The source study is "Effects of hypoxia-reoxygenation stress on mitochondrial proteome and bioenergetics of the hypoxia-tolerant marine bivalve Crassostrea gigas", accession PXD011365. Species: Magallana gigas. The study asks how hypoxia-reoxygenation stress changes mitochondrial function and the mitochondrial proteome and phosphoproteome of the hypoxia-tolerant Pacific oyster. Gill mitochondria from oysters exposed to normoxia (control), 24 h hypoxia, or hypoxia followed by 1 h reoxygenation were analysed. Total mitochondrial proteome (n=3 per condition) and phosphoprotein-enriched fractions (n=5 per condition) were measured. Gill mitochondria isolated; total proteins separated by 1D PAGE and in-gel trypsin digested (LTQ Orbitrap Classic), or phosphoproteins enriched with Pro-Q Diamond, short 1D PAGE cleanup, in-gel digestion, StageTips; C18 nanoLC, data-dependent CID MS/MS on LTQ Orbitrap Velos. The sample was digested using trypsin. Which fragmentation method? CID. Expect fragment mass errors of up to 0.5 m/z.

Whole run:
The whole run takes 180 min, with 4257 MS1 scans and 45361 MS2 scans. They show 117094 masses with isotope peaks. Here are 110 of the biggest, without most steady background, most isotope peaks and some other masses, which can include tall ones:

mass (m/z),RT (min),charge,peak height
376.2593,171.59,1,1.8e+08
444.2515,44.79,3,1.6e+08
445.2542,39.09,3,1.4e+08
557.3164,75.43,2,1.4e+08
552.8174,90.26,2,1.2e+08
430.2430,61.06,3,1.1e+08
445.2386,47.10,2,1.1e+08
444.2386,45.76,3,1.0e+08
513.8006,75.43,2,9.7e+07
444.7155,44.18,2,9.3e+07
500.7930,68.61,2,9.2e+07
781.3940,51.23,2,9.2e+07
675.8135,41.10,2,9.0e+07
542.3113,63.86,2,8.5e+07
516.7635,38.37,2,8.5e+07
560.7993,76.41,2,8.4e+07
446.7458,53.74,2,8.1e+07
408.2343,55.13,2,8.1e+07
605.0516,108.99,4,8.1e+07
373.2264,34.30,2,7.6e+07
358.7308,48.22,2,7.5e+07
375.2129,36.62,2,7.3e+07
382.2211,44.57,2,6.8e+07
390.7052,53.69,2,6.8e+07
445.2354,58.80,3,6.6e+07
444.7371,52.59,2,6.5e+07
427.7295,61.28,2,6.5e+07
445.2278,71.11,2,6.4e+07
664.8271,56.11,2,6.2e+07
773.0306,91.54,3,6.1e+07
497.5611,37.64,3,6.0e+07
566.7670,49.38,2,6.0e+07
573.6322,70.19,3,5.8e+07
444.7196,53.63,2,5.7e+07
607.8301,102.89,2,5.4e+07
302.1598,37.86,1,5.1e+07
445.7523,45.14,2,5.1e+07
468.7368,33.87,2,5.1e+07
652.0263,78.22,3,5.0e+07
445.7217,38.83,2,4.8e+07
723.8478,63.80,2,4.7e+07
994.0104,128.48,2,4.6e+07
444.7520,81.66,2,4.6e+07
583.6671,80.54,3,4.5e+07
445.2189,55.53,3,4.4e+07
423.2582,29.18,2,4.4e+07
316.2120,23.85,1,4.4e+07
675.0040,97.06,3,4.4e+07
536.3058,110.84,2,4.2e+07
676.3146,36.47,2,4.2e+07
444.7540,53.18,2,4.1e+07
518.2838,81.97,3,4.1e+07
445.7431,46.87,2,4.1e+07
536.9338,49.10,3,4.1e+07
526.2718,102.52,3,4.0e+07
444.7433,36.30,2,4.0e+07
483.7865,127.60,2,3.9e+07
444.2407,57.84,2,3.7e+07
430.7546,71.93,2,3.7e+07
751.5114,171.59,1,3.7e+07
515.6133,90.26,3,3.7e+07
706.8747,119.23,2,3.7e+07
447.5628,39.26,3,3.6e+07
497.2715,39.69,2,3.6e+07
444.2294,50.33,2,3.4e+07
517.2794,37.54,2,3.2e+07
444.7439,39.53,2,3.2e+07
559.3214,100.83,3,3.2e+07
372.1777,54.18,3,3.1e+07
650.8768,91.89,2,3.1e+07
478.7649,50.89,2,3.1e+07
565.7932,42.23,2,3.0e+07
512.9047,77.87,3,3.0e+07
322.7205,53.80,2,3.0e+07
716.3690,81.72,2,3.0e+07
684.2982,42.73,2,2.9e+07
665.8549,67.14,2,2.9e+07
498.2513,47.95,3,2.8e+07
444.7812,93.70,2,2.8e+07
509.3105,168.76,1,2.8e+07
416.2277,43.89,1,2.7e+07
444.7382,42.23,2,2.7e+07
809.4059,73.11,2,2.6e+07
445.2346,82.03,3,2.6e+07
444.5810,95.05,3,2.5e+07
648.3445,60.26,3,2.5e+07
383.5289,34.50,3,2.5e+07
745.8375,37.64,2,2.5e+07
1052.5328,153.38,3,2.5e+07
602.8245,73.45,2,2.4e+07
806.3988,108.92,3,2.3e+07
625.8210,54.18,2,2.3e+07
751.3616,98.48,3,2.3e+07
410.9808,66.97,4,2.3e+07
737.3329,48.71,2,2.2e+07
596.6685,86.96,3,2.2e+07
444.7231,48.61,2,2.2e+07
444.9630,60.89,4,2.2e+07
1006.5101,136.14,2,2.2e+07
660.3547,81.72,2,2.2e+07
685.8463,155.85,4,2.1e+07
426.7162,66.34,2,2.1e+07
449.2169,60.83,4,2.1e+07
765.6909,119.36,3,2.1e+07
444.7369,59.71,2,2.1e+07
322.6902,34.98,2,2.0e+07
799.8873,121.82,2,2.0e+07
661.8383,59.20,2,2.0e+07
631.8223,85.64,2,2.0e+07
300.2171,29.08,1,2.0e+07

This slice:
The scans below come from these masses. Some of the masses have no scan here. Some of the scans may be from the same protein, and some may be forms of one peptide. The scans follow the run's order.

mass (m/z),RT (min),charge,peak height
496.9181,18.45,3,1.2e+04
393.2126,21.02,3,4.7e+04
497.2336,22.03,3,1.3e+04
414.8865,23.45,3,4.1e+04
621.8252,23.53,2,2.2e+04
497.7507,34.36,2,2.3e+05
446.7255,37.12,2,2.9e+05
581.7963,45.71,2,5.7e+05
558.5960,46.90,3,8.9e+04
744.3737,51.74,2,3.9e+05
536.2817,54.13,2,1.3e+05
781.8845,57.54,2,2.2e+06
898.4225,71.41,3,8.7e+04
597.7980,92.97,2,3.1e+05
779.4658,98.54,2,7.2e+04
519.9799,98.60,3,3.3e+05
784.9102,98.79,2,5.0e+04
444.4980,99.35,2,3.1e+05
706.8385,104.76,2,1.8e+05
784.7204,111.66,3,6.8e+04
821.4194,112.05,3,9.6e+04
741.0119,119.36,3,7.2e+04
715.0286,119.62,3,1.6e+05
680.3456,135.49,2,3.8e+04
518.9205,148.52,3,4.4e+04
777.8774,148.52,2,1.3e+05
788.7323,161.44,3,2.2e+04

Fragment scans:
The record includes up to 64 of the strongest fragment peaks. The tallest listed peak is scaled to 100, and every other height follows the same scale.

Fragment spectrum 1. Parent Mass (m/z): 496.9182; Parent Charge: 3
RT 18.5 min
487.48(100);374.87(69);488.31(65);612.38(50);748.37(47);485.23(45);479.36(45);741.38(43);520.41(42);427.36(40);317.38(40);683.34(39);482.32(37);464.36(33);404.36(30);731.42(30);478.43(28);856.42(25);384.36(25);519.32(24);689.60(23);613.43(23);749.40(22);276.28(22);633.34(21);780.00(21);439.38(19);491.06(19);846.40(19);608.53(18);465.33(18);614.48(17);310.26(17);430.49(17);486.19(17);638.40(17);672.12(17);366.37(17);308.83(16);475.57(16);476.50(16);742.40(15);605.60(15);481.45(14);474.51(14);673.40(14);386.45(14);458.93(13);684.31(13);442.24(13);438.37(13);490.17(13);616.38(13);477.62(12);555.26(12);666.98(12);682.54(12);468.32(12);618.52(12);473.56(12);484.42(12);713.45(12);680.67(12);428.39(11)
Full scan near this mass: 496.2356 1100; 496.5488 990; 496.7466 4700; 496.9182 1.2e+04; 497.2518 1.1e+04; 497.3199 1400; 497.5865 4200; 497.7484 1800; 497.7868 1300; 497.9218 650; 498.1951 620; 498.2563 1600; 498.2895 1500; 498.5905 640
First choice: RVQDLEDNDKTR
Confidence: secure
Peak annotations: y(2) = 276.28, y(3) = 404.36, y(4) = 519.32, y(5) = 633.34, y(5)^2 = 317.38, y(6) = 748.37, y(6)^2 = 374.87, y(7)^2 = 439.38, y(11)^2 = 666.98, b(3) = 384.36, b(5) = 612.38, b(6) = 741.38, b(7) = 856.42, y(5)-17 = 616.38, b(5) iso1 = 613.43, b(6) iso1 = 742.40, y(6) iso1 = 749.40

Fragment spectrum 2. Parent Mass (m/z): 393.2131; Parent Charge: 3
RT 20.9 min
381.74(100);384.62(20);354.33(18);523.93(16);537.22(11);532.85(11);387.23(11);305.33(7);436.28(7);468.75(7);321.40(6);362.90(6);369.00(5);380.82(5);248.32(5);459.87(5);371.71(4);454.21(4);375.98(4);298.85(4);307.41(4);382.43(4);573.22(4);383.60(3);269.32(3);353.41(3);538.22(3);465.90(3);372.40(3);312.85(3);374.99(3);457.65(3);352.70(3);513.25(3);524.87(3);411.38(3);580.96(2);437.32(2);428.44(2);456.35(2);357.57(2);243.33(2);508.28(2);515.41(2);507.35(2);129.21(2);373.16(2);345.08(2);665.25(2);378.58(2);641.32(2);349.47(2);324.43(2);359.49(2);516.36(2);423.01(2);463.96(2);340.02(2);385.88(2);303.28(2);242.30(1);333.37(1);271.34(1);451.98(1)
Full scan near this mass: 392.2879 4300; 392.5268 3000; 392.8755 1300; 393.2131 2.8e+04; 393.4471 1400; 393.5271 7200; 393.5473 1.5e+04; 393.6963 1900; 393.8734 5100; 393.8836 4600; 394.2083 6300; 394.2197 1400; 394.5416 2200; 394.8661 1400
First choice: IKDVGQTMASK
Confidence: secure
Peak annotations: y(3) = 305.33, y(4) = 436.28, y(5) = 537.22, y(5)^2 = 269.32, y(8)^2 = 411.38, y(10)^2 = 532.85, b(4) = 456.35, b(5) = 513.25, y(10)-18^2 = 523.93, precursor-18^3 = 387.23, y(5) iso1 = 538.22

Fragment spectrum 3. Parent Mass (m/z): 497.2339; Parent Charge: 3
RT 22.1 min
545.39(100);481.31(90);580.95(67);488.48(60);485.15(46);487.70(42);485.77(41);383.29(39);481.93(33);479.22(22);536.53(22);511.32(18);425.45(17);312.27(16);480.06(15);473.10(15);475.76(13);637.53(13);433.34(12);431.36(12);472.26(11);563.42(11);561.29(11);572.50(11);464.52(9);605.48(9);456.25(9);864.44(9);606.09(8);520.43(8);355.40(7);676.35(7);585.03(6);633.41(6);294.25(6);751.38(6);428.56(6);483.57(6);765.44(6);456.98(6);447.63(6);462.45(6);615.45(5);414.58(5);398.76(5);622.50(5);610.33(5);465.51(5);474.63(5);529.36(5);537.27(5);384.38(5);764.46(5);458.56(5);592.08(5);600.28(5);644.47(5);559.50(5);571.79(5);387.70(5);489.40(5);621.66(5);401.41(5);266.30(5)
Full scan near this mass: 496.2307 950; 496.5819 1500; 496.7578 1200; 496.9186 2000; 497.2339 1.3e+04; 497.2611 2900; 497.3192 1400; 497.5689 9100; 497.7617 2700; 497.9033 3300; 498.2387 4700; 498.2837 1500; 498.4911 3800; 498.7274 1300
First choice: ESLAQREDQEER
Confidence: secure
Peak annotations: y(3) = 433.34, y(4) = 561.29, y(5) = 676.35, y(7)^2 = 481.31, y(8)^2 = 545.39, y(9)^2 = 580.95, y(10)^2 = 637.53, y(10)^3 = 425.45, y(7)-18^2 = 472.26, b(3)-18 = 312.27, b(5)-18 = 511.32, b(8)-18^2 = 456.25, b(9)-18^2 = 520.43

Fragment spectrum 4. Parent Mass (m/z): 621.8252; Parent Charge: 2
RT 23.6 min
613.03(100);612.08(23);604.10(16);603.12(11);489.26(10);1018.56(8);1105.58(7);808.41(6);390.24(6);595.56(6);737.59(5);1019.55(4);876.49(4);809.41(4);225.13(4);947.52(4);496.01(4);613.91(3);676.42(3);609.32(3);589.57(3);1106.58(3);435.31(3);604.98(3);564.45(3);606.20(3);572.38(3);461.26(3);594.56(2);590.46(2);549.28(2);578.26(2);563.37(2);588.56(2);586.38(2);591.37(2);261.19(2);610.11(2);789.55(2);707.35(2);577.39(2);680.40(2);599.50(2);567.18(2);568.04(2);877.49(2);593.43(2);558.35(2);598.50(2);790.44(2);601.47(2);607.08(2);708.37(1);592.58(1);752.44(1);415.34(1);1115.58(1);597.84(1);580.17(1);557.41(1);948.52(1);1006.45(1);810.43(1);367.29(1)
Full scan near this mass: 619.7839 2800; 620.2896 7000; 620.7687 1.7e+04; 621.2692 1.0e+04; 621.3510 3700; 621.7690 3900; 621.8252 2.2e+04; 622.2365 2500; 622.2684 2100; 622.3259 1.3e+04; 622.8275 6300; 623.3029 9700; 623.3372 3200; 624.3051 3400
First choice: HSAASILQSSNK
Confidence: secure
Peak annotations: y(2) = 261.19, y(4) = 435.31, y(5) = 563.37, y(6) = 676.42, y(8) = 876.49, y(9) = 947.52, y(10) = 1018.56, y(11) = 1105.58, b(2) = 225.13, b(7) = 680.40, b(8) = 808.41, b(6)-18 = 549.28, precursor-18^2 = 613.03, y(9) iso1 = 948.52, y(10) iso1 = 1019.55, y(11) iso1 = 1106.58

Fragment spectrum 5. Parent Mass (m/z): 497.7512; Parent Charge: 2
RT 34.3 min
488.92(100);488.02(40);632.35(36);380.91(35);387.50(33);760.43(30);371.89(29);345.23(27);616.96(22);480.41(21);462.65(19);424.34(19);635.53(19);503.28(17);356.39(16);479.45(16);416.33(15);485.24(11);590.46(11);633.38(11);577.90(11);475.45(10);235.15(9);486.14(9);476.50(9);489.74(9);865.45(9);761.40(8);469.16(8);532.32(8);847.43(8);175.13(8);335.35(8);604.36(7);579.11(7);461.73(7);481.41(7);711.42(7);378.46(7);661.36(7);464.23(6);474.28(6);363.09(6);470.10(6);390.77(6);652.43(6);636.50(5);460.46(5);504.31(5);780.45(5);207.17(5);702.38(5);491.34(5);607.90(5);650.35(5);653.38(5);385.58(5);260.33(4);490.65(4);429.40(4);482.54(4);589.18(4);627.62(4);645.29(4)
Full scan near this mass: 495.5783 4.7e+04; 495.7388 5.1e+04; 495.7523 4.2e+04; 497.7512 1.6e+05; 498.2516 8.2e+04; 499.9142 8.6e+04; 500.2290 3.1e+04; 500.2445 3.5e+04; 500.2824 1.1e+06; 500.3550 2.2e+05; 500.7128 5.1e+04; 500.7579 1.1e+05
First choice: FSQESAGLR
Confidence: secure
Peak annotations: y(1) = 175.13, y(3) = 345.23, y(4) = 416.33, y(5) = 503.28, y(6) = 632.35, y(7) = 760.43, y(7)^2 = 380.91, y(8) = 847.43, y(8)^2 = 424.34, b(2) = 235.15, b(3) = 363.09, b(6) = 650.35, y(7)-18^2 = 371.89, b(4)-18 = 474.28, a(2) = 207.17, a(4) = 464.23, precursor-18^2 = 488.92, y(5) iso1 = 504.31, y(6) iso1 = 633.38, y(7) iso1 = 761.40

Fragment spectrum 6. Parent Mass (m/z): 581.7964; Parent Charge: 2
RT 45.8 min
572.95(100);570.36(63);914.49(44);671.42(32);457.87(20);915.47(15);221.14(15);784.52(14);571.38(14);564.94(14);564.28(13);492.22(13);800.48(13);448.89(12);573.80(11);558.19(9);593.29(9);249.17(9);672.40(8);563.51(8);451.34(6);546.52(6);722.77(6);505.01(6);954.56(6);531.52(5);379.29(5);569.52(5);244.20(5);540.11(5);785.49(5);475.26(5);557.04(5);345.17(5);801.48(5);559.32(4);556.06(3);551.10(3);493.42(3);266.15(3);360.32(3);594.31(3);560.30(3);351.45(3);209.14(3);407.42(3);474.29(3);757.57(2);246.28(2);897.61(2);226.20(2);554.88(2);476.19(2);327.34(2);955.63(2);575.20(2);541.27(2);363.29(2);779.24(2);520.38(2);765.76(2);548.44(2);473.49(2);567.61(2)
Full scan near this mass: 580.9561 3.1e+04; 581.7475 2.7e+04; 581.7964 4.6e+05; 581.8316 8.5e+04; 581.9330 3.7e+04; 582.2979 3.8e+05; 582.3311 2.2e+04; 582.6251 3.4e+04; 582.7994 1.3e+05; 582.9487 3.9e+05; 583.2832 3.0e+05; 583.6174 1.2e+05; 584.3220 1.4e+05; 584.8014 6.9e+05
First choice: TFNETPINAR
Confidence: secure
Peak annotations: y(2) = 246.28, y(3) = 360.32, y(5) = 570.36, y(6) = 671.42, y(7) = 800.48, y(8) = 914.49, y(8)^2 = 457.87, b(2) = 249.17, b(3) = 363.29, b(4) = 492.22, b(5) = 593.29, y(8)-18^2 = 448.89, b(3)-18 = 345.17, b(4)-18 = 474.29, b(4)-17 = 475.26, b(5)-18 = 575.20, a(2) = 221.14, precursor-18^2 = 572.95, y(5) iso1 = 571.38, b(5) iso1 = 594.31, y(6) iso1 = 672.40, y(7) iso1 = 801.48, y(8) iso1 = 915.47

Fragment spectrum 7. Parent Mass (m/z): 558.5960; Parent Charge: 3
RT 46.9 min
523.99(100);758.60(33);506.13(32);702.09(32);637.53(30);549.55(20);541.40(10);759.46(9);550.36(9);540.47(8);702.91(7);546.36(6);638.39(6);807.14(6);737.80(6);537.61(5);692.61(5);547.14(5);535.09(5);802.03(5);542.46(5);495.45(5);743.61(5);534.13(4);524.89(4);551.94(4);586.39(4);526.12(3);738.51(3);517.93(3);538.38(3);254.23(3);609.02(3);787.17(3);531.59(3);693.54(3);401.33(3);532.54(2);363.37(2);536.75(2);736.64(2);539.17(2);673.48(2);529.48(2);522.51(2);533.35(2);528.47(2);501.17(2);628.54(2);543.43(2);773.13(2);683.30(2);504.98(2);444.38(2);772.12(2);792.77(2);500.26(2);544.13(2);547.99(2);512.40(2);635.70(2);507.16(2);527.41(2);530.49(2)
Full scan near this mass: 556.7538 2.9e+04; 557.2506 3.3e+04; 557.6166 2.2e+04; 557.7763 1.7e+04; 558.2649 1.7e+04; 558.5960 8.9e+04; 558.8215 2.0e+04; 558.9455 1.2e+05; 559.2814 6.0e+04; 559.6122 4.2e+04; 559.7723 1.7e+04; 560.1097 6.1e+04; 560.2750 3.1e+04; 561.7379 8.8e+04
First choice: ASLEGNLSNC[Carbamidomethyl]HC[Carbamidomethyl]LAK
Confidence: secure
Peak annotations: y(11)^2 = 637.53, y(12)^2 = 702.09, y(13)^2 = 758.60, y(13)^3 = 506.13, y(14)^2 = 802.03, b(4) = 401.33, b(10)^2 = 523.99

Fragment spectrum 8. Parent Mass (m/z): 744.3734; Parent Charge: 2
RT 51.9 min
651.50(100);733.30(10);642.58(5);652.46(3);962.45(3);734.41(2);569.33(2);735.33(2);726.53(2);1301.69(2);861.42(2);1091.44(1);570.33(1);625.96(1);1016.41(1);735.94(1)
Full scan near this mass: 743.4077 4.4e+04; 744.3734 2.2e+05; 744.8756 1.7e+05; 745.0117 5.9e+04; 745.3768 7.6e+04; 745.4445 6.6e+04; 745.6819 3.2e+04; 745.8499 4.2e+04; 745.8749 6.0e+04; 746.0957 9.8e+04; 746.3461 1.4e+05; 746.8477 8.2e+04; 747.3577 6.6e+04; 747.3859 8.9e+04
First choice: SVPLETQPMTEQK
Confidence: probable
Peak annotations: y(6) = 733.30, y(8) = 962.45, y(11)^2 = 651.50, y(11)-18^2 = 642.58, y(6) iso1 = 734.41

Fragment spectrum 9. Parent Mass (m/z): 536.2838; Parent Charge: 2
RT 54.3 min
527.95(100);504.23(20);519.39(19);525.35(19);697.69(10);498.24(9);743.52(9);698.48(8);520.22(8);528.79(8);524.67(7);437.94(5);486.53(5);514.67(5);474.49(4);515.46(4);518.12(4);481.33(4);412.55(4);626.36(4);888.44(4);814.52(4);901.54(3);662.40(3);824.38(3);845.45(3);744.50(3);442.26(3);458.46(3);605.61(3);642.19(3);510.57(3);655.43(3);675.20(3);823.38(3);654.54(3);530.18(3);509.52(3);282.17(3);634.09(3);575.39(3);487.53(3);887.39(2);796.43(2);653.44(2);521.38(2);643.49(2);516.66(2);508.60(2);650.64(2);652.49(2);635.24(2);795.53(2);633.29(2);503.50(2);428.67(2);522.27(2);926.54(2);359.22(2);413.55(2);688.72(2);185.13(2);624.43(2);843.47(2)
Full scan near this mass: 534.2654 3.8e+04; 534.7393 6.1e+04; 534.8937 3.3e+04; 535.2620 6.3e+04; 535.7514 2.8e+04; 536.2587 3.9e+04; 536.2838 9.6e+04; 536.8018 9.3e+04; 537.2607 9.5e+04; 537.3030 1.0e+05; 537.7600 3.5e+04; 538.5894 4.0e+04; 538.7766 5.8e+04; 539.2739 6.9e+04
First choice: no peptide assigned

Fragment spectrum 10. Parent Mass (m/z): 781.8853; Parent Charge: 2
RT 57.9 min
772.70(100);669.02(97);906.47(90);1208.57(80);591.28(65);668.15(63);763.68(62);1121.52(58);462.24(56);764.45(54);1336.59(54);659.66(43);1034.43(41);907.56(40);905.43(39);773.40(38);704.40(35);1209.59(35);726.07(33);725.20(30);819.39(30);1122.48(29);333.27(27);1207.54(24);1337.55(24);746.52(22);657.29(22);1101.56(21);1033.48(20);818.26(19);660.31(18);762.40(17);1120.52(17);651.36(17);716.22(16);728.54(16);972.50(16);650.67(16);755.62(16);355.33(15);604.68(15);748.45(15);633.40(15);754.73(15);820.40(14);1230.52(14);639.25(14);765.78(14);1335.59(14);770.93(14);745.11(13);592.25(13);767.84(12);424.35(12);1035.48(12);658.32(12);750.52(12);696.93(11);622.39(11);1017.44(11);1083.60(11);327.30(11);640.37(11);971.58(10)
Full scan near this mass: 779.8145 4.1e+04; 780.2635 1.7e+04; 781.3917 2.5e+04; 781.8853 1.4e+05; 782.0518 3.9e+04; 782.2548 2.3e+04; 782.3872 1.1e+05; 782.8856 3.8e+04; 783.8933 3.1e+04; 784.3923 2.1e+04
First choice: unassigned

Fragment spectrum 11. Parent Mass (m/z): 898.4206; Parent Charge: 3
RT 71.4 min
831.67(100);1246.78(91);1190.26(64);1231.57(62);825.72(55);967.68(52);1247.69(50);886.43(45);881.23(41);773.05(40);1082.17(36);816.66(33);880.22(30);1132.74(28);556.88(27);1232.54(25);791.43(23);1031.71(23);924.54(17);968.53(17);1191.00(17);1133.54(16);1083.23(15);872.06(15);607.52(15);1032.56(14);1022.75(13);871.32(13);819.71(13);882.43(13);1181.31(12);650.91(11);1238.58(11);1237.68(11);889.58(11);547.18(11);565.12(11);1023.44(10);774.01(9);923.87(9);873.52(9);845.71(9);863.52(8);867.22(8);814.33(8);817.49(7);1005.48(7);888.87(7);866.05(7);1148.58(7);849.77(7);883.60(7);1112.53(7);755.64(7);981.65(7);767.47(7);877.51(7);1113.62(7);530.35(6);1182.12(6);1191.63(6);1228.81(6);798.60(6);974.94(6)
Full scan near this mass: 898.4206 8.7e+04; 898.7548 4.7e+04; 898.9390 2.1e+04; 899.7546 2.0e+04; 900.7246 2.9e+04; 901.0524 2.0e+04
First choice: TVIDTTQSSQSPFSTPNSSQDSLHK isolated at M+1
Confidence: outside chance
Also possible: TVIDTTQSSQSPFSTPN[Deamidated]SSQDSLHK, outside chance; TVIDTTQSSQ[Deamidated]SPFSTPNSSQDSLHK, outside chance; TVIDTTQ[Deamidated]SSQSPFSTPNSSQDSLHK, outside chance
Peak annotations under the best match: y(7) = 814.33, y(10) = 1112.53, y(10)^2 = 556.88, y(11)^2 = 607.52, y(12)^2 = 650.91, y(14)^2 = 773.05, y(15)^2 = 816.66, y(17)^2 = 923.87, y(18)^2 = 967.68, y(19)^2 = 1031.71, y(20)^2 = 1082.17, y(21)^2 = 1132.74, y(22)^2 = 1190.26, y(23)^2 = 1246.78, y(23)^3 = 831.67, b(5) = 530.35, y(23)-18^2 = 1237.68

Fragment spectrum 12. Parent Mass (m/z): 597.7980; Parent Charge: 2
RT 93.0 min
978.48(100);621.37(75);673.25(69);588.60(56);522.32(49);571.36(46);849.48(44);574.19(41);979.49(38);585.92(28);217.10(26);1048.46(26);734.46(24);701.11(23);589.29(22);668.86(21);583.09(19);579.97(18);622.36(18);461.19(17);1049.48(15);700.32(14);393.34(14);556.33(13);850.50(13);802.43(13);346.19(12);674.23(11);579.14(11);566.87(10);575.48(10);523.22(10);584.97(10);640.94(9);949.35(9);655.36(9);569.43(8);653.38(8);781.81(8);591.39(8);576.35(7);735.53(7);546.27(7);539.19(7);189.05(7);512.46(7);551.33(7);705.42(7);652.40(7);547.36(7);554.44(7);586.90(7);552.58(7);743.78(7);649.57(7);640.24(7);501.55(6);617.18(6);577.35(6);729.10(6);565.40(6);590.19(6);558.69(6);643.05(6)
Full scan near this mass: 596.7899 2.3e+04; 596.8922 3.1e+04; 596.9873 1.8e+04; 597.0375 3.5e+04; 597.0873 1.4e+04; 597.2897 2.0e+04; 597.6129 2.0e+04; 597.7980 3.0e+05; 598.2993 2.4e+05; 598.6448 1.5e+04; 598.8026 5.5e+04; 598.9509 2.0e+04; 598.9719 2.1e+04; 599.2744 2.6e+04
First choice: SEEDIVEFVK
Confidence: secure
Peak annotations: y(3) = 393.34, y(4) = 522.32, y(5) = 621.37, y(6) = 734.46, y(7) = 849.48, y(8) = 978.48, y(9)^2 = 554.44, b(2) = 217.10, b(3) = 346.19, b(4) = 461.19, b(5) = 574.19, b(6) = 673.25, b(7) = 802.43, b(8) = 949.35, b(9) = 1048.46, b(5)-18 = 556.33, b(6)-18 = 655.36, a(2) = 189.05, a(5) = 546.27, precursor-18^2 = 588.60, y(4) iso1 = 523.22, y(5) iso1 = 622.36, b(6) iso1 = 674.23, y(6) iso1 = 735.53, y(7) iso1 = 850.50, y(8) iso1 = 979.49, b(9) iso1 = 1049.48

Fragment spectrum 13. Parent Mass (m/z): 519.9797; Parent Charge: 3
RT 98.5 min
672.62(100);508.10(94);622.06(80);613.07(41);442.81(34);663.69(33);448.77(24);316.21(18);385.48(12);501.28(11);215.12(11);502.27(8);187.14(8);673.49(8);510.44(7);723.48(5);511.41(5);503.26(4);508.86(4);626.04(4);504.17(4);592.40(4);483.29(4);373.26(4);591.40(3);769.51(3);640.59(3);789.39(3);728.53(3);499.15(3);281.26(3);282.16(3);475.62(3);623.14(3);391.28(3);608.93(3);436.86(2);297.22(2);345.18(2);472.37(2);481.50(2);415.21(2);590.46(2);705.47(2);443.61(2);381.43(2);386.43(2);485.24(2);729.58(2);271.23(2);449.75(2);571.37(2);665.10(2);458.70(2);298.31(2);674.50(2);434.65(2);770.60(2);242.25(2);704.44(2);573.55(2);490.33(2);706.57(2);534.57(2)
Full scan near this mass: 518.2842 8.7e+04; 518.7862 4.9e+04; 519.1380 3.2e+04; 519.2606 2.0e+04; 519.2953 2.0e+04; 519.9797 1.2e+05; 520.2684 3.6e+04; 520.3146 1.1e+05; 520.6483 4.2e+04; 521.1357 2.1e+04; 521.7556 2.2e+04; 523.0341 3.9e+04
First choice: DVTPTKFPTVLVIK
Confidence: secure
Peak annotations: y(4) = 472.37, y(7) = 769.51, y(7)^2 = 385.48, y(11)^2 = 622.06, y(12)^3 = 448.77, b(2) = 215.12, b(3) = 316.21, b(7) = 789.39, y(11)-18^2 = 613.07, y(12)-18^2 = 663.69, a(2) = 187.14, y(6) or y(12)^2 = 672.62, y(7) iso1 = 770.60

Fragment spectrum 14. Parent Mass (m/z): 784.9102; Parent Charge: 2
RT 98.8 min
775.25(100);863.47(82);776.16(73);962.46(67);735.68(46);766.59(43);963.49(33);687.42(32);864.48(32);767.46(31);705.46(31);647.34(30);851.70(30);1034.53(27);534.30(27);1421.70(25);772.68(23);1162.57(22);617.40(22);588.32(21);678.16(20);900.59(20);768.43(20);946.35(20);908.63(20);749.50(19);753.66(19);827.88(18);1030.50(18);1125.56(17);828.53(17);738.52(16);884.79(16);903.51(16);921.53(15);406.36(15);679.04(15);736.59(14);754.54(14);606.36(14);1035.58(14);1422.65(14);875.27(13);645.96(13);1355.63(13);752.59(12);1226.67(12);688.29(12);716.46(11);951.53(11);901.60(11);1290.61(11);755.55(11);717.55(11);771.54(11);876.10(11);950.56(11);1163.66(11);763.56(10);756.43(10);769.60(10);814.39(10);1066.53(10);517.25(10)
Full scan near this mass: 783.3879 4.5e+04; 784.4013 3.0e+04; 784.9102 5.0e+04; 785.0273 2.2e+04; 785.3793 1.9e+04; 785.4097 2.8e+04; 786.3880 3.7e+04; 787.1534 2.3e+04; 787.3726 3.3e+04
First choice: VIETYVSEIQQMK isolated at M+1
Confidence: secure
Peak annotations: y(4) = 534.30, y(5) = 647.34, y(7) = 863.47, y(8) = 962.46, y(9) = 1125.56, y(10) = 1226.67, y(11) = 1355.63, b(5) = 606.36, b(6) = 705.46, b(8) = 921.53, b(9) = 1034.53, b(10) = 1162.57, b(11) = 1290.61, b(12) = 1421.70, y(4)-17 = 517.25, b(5)-18 = 588.32, b(6)-18 = 687.42, b(8)-18 = 903.51, precursor-18^2 = 775.25, b(6)-18 iso1 = 688.29, y(7) iso1 = 864.48, y(8) iso1 = 963.49, b(9) iso1 = 1035.58, b(10) iso1 = 1163.66, b(12) iso1 = 1422.65

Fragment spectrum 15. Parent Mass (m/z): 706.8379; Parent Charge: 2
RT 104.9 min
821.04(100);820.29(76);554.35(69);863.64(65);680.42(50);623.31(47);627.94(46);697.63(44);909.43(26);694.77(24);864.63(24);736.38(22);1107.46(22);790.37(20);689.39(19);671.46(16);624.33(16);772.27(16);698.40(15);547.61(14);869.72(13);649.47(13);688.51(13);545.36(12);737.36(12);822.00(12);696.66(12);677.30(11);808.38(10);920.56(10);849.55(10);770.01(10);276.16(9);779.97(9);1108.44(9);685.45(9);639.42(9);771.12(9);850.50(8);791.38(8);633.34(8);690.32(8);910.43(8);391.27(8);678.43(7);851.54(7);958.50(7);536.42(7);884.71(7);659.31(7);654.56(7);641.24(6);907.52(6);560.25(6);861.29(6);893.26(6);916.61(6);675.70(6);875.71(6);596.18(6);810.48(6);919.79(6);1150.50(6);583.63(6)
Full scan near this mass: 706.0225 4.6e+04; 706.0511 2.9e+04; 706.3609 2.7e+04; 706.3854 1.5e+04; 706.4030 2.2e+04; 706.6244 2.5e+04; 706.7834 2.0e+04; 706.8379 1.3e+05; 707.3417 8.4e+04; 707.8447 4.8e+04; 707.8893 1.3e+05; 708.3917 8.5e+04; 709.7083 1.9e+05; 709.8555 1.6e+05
First choice: FDGDELISFQNK
Confidence: secure
Peak annotations: y(4) = 536.42, y(5) = 623.31, y(6) = 736.38, y(7) = 849.55, y(9)^2 = 547.61, y(10) = 1150.50, y(11)^2 = 633.34, b(6) = 677.30, b(7) = 790.37, b(6)-18 = 659.31, b(7)-18 = 772.27, precursor-18^2 = 697.63, y(5) iso1 = 624.33, y(6) iso1 = 737.36, b(7) iso1 = 791.38

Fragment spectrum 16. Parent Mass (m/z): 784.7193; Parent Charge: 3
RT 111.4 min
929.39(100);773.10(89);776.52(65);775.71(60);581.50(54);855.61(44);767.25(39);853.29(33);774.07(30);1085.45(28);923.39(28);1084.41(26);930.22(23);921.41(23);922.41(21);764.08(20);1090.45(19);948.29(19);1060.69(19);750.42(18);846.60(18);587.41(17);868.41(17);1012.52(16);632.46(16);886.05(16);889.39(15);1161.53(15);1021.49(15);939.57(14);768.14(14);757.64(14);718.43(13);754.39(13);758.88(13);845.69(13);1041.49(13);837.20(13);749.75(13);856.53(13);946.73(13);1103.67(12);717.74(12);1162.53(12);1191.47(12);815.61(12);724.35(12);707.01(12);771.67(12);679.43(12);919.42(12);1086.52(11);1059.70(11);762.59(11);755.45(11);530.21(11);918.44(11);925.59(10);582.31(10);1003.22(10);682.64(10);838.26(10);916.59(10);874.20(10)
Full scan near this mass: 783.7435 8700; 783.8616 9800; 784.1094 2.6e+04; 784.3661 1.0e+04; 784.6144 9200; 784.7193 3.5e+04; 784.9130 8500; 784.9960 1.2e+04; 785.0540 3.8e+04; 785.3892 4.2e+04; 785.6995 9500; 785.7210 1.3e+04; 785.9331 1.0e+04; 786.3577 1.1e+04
First choice: DTLQGQFQATTPQQEFANISK
Confidence: probable
Peak annotations: y(6) = 679.43, y(10) = 1161.53, y(10)^2 = 581.50, y(12)^2 = 682.64, y(15)^2 = 855.61, y(17)^2 = 948.29, b(8) = 918.44, b(10) = 1090.45, b(11) = 1191.47, b(14)^2 = 773.10, b(17)^2 = 946.73, b(20)^2 = 1103.67, y(16)^2 or y(8)-17 = 919.42, y(10) iso1 = 1162.53

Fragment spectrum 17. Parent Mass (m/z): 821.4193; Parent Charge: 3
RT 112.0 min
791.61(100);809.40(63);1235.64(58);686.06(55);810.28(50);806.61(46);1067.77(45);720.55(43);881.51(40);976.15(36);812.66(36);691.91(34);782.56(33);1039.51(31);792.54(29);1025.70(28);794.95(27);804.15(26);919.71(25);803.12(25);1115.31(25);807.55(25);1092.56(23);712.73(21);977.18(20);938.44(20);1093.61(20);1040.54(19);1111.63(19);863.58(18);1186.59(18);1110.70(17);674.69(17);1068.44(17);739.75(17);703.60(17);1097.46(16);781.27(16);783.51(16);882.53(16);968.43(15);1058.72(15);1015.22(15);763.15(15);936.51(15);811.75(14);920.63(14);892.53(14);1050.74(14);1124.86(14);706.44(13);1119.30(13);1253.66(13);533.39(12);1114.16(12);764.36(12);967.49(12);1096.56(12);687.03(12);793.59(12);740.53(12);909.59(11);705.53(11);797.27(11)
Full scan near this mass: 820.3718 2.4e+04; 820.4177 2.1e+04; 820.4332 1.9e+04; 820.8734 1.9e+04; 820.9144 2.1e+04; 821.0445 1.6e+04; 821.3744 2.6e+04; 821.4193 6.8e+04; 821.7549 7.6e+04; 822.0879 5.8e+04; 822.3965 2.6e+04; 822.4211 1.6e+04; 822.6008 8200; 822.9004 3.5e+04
First choice: SKIPEINVPNPSFTEFEVAESK
Confidence: secure
Peak annotations: y(5) = 533.39, y(7) = 809.40, y(8) = 938.44, y(9) = 1039.51, y(10) = 1186.59, y(12)^2 = 686.06, y(14)^2 = 791.61, y(19)^2 = 1067.77, b(8) = 881.51, b(10) = 1092.56, b(14)^2 = 763.15, b(18)^2 = 1015.22, b(19)^2 = 1050.74, b(7) or y(14)-18^2 = 782.56, b(20)^2 or y(20)-18^2 = 1115.31, b(8) iso1 = 882.53, y(9) iso1 = 1040.54, b(10) iso1 = 1093.61

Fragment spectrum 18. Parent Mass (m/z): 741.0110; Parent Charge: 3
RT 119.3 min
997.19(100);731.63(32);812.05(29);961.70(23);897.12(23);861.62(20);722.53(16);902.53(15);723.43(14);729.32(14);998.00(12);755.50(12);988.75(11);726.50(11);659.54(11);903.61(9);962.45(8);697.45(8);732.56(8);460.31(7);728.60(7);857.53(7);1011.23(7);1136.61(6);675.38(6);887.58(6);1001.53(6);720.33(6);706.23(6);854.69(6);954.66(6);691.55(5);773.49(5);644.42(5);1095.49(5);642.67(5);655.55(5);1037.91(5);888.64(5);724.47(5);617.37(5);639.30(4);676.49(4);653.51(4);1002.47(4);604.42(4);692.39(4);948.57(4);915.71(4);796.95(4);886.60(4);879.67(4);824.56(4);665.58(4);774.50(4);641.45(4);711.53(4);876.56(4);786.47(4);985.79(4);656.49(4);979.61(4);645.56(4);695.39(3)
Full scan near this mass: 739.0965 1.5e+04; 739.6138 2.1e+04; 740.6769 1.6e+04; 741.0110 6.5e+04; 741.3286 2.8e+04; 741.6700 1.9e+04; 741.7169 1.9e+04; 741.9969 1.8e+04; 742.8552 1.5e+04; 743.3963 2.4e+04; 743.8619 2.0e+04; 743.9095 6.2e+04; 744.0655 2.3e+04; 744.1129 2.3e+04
First choice: no confident match

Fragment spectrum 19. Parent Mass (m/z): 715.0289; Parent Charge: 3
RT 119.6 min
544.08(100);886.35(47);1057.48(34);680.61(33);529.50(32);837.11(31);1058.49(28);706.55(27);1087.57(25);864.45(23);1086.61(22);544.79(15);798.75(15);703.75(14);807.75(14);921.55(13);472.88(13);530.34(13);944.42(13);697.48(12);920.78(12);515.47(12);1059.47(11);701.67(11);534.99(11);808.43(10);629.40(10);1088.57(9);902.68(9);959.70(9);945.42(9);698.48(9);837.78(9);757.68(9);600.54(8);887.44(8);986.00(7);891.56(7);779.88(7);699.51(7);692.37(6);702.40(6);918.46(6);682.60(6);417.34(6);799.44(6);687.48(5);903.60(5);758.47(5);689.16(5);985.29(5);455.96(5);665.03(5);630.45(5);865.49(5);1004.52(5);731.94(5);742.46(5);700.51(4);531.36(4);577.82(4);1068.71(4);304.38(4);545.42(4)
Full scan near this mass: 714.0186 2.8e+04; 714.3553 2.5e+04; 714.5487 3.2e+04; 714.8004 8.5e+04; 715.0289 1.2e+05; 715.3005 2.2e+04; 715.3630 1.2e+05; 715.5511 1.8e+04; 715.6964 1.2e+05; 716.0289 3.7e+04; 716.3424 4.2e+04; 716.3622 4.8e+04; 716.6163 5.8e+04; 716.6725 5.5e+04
First choice: FGAHC[Carbamidomethyl]EELLPSC[Carbamidomethyl]IVLLER
Confidence: secure
Peak annotations: y(3) = 417.34, y(5) = 629.40, y(6) = 742.46, y(7) = 902.68, y(9) = 1086.61, y(9)^2 = 544.08, y(10)^2 = 600.54, b(6) = 702.40, b(8) = 944.42, b(8)^2 = 472.88, b(9) = 1057.48, b(9)^2 = 529.50, b(10)^2 = 577.82, b(12)^2 = 701.67, b(13)^2 = 757.68, b(14)^2 = 807.75, b(16)^2 = 920.78, y(9)-18^2 = 534.99, y(5) iso1 = 630.45, y(7) iso1 = 903.60, b(8) iso1 = 945.42, b(9) iso1 = 1058.49

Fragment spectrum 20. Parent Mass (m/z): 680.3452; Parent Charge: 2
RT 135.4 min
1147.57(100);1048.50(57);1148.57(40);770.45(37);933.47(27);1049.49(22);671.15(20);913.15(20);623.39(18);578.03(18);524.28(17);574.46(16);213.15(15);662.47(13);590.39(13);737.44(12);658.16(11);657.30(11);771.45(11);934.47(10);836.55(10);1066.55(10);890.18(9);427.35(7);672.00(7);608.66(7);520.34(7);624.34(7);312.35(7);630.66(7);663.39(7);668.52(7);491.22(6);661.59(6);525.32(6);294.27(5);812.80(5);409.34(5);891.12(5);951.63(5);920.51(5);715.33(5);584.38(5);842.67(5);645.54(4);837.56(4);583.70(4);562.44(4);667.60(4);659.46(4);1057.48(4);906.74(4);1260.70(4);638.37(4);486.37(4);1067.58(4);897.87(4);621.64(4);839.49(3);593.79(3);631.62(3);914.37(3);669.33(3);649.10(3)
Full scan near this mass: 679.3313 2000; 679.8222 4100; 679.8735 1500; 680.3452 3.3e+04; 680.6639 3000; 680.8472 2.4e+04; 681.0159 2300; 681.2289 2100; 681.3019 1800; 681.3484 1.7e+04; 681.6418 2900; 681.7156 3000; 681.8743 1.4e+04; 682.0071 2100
First choice: VLVDYFVDDFK
Confidence: secure
Peak annotations: y(4) = 524.28, y(5) = 623.39, y(6) = 770.45, y(7) = 933.47, y(8) = 1048.50, y(9) = 1147.57, y(9)^2 = 574.46, y(10) = 1260.70, b(2) = 213.15, b(4) = 427.35, b(5) = 590.39, b(6) = 737.44, b(7) = 836.55, b(8) = 951.63, b(9) = 1066.55, a(5) = 562.44, precursor-18^2 = 671.15, y(4) iso1 = 525.32, y(5) iso1 = 624.34, y(6) iso1 = 771.45, b(7) iso1 = 837.56, y(7) iso1 = 934.47, y(8) iso1 = 1049.49, b(9) iso1 = 1067.58, y(9) iso1 = 1148.57

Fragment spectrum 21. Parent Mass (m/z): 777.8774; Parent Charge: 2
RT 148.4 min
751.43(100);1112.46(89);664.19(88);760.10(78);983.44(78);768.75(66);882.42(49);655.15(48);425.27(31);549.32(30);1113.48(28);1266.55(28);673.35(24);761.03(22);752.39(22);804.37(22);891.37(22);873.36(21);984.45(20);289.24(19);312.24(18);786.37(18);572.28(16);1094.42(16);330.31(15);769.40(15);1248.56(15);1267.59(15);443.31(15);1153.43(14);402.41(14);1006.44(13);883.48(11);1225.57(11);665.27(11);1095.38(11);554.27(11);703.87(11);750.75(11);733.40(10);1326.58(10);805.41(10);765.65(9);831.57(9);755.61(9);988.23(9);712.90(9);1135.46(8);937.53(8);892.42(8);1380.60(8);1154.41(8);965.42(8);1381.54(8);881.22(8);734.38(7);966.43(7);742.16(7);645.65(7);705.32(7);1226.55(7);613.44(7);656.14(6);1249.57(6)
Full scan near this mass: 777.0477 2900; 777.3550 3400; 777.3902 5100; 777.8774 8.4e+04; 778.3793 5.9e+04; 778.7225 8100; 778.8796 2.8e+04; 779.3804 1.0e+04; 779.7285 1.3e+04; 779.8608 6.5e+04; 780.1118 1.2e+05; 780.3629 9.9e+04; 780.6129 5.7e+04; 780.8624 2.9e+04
First choice: DITIETMSDFLNR
Confidence: secure
Peak annotations: y(2) = 289.24, y(4) = 549.32, y(5) = 664.19, y(6) = 751.43, y(7) = 882.42, y(8) = 983.44, y(9) = 1112.46, y(10) = 1225.57, y(10)^2 = 613.44, y(11) = 1326.58, b(4) = 443.31, b(5) = 572.28, b(6) = 673.35, b(7) = 804.37, b(8) = 891.37, b(9) = 1006.44, b(10) = 1153.43, b(11) = 1266.55, b(12) = 1380.60, y(6)-18 = 733.40, y(8)-18 = 965.42, b(3)-18 = 312.24, b(4)-18 = 425.27, b(5)-18 = 554.27, b(7)-18 = 786.37, b(8)-18 = 873.36, b(10)-18 = 1135.46, b(11)-18 = 1248.56, precursor-18^2 = 768.75, y(5) iso1 = 665.27, y(6) iso1 = 752.39, b(7) iso1 = 805.41, y(7) iso1 = 883.48, b(8) iso1 = 892.42, y(8) iso1 = 984.45, y(9) iso1 = 1113.48, b(10) iso1 = 1154.41, y(10) iso1 = 1226.55, b(11) iso1 = 1267.59, b(12) iso1 = 1381.54

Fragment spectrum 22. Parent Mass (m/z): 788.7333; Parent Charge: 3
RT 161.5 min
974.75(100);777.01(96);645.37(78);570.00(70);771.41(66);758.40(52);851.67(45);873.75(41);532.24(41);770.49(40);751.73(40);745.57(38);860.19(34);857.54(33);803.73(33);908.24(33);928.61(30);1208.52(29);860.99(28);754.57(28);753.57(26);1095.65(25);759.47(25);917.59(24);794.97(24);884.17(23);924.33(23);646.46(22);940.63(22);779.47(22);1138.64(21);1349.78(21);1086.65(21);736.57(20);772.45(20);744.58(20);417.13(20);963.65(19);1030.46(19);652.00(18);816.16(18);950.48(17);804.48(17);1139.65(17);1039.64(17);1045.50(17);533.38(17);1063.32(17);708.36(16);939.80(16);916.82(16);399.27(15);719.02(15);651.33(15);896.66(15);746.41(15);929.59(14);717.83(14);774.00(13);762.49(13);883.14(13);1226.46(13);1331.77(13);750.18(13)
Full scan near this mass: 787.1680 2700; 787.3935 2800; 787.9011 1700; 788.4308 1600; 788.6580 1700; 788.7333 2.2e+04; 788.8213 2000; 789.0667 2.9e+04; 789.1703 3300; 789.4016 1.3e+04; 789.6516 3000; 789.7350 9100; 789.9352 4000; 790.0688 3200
First choice: [Acetyl]-ASSETTDESLYPIAVLIDELR
Confidence: secure
Peak annotations: y(4) = 532.24, y(5) = 645.37, y(6) = 758.40, y(7) = 857.54, y(8) = 928.61, y(10) = 1138.64, y(10)^2 = 570.00, y(11)^2 = 651.33, y(13)^2 = 751.73, y(14)^2 = 816.16, y(15)^2 = 873.75, y(16)^2 = 924.33, b(4) = 417.13, b(9) = 950.48, b(11) = 1226.46, b(13)^2 = 719.02, b(14)^2 = 754.57, b(15)^2 = 803.73, b(16)^2 = 860.19, b(20)^2 = 1095.65, y(3)-18 = 399.27, b(11)-18 = 1208.52, b(14)-18^2 = 745.57, b(15)-18^2 = 794.97, b(16)-18^2 = 851.67, b(17)-18^2 = 908.24, b(20)-18^2 = 1086.65, y(17)^2 or b(18)^2 = 974.75, y(4) iso1 = 533.38, y(5) iso1 = 646.46, y(6) iso1 = 759.47, y(8) iso1 = 929.59, y(10) iso1 = 1139.65

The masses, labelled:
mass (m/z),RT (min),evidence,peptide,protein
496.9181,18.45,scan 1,RVQDLEDNDKTR,Mitochondrial fission factor-like protein B (K1QJ41)
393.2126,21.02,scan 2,IKDVGQTMASK,Thioredoxin domain-containing protein (A0A8W8KCH7)
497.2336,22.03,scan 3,ESLAQREDQEER,SAM domain-containing protein (A0A8W8N727)
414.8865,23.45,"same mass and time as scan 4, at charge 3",HSAASILQSSNK,Membrane-associated protein Hem (A0A8W8N5M6)
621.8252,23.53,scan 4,HSAASILQSSNK,Membrane-associated protein Hem (A0A8W8N5M6)
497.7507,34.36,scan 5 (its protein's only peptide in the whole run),FSQESAGLR,alpha-L-fucosidase (A0A8W8MD47) (rests on one peptide)
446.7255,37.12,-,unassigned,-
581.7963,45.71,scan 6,TFNETPINAR,Coatomer subunit gamma (A0A8W8M032)
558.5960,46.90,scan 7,ASLEGNLSNC[Carbamidomethyl]HC[Carbamidomethyl]LAK,Membrane-associated protein Hem (A0A8W8N5M6)
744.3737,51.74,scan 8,SVPLETQPMTEQK,Coatomer subunit gamma (A0A8W8M032)
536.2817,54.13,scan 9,unassigned,-
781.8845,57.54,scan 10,unassigned,-
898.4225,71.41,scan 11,TVIDTTQSSQSPFSTPNSSQDSLHK isolated at M+1 (only a guess),"SAM domain-containing protein (A0A8W8N727), if the peptide is right"
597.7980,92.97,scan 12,SEEDIVEFVK,Thioredoxin domain-containing protein (A0A8W8KCH7)
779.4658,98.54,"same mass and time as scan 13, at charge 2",DVTPTKFPTVLVIK,Thioredoxin domain-containing protein (A0A8W8KCH7)
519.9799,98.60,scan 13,DVTPTKFPTVLVIK,Thioredoxin domain-containing protein (A0A8W8KCH7)
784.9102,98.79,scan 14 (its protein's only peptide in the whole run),VIETYVSEIQQMK isolated at M+1,B box-type domain-containing protein (A0A8W8LUB4) (rests on one peptide)
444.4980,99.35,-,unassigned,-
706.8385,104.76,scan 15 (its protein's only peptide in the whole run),FDGDELISFQNK,Uncharacterized protein (A0A8W8NYK2) (rests on one peptide)
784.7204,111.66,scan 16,DTLQGQFQATTPQQEFANISK,SAM domain-containing protein (A0A8W8N727)
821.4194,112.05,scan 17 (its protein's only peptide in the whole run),SKIPEINVPNPSFTEFEVAESK,B box-type domain-containing protein (A0A8W8LUB4) (rests on one peptide)
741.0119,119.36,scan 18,unassigned,-
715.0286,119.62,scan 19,FGAHC[Carbamidomethyl]EELLPSC[Carbamidomethyl]IVLLER,Coatomer subunit gamma (A0A8W8M032)
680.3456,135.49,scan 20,VLVDYFVDDFK,Heat shock 70 kDa protein 4L (A0A8W8KS31)
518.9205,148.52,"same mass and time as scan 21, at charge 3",DITIETMSDFLNR,Thioredoxin domain-containing protein (A0A8W8KCH7)
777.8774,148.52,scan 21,DITIETMSDFLNR,Thioredoxin domain-containing protein (A0A8W8KCH7)
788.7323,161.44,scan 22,[Acetyl]-ASSETTDESLYPIAVLIDELR,Serine/threonine-protein phosphatase 2A 65 kDa regulatory subunit A alpha isoform (K1S6V7)

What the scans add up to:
- Scans 2, 12, 13 and 21: 4 peptides of Thioredoxin domain-containing protein (A0A8W8KCH7, Magallana gigas). These scans cover residues 112-121, 190-203, 269-279 and 331-343 of its 443 residues.
- Scans 3 and 16: 2 peptides of SAM domain-containing protein (A0A8W8N727, Magallana gigas). These scans cover residues 68-88 and 313-324 of its 1214 residues. Scan 11 may belong here too.
- Scans 4 and 7: 2 peptides of Membrane-associated protein Hem (A0A8W8N5M6, Magallana gigas). These scans cover residues 673-684 and 1085-1099 of its 1195 residues.
- Scans 6, 8 and 19: 3 peptides of Coatomer subunit gamma (A0A8W8M032, Magallana gigas). These scans cover residues 33-42, 498-515 and 578-590 of its 876 residues.
- Scans 14 and 17: 2 peptides of B box-type domain-containing protein (A0A8W8LUB4, Magallana gigas). These scans cover residues 170-182 and 234-255 of its 560 residues.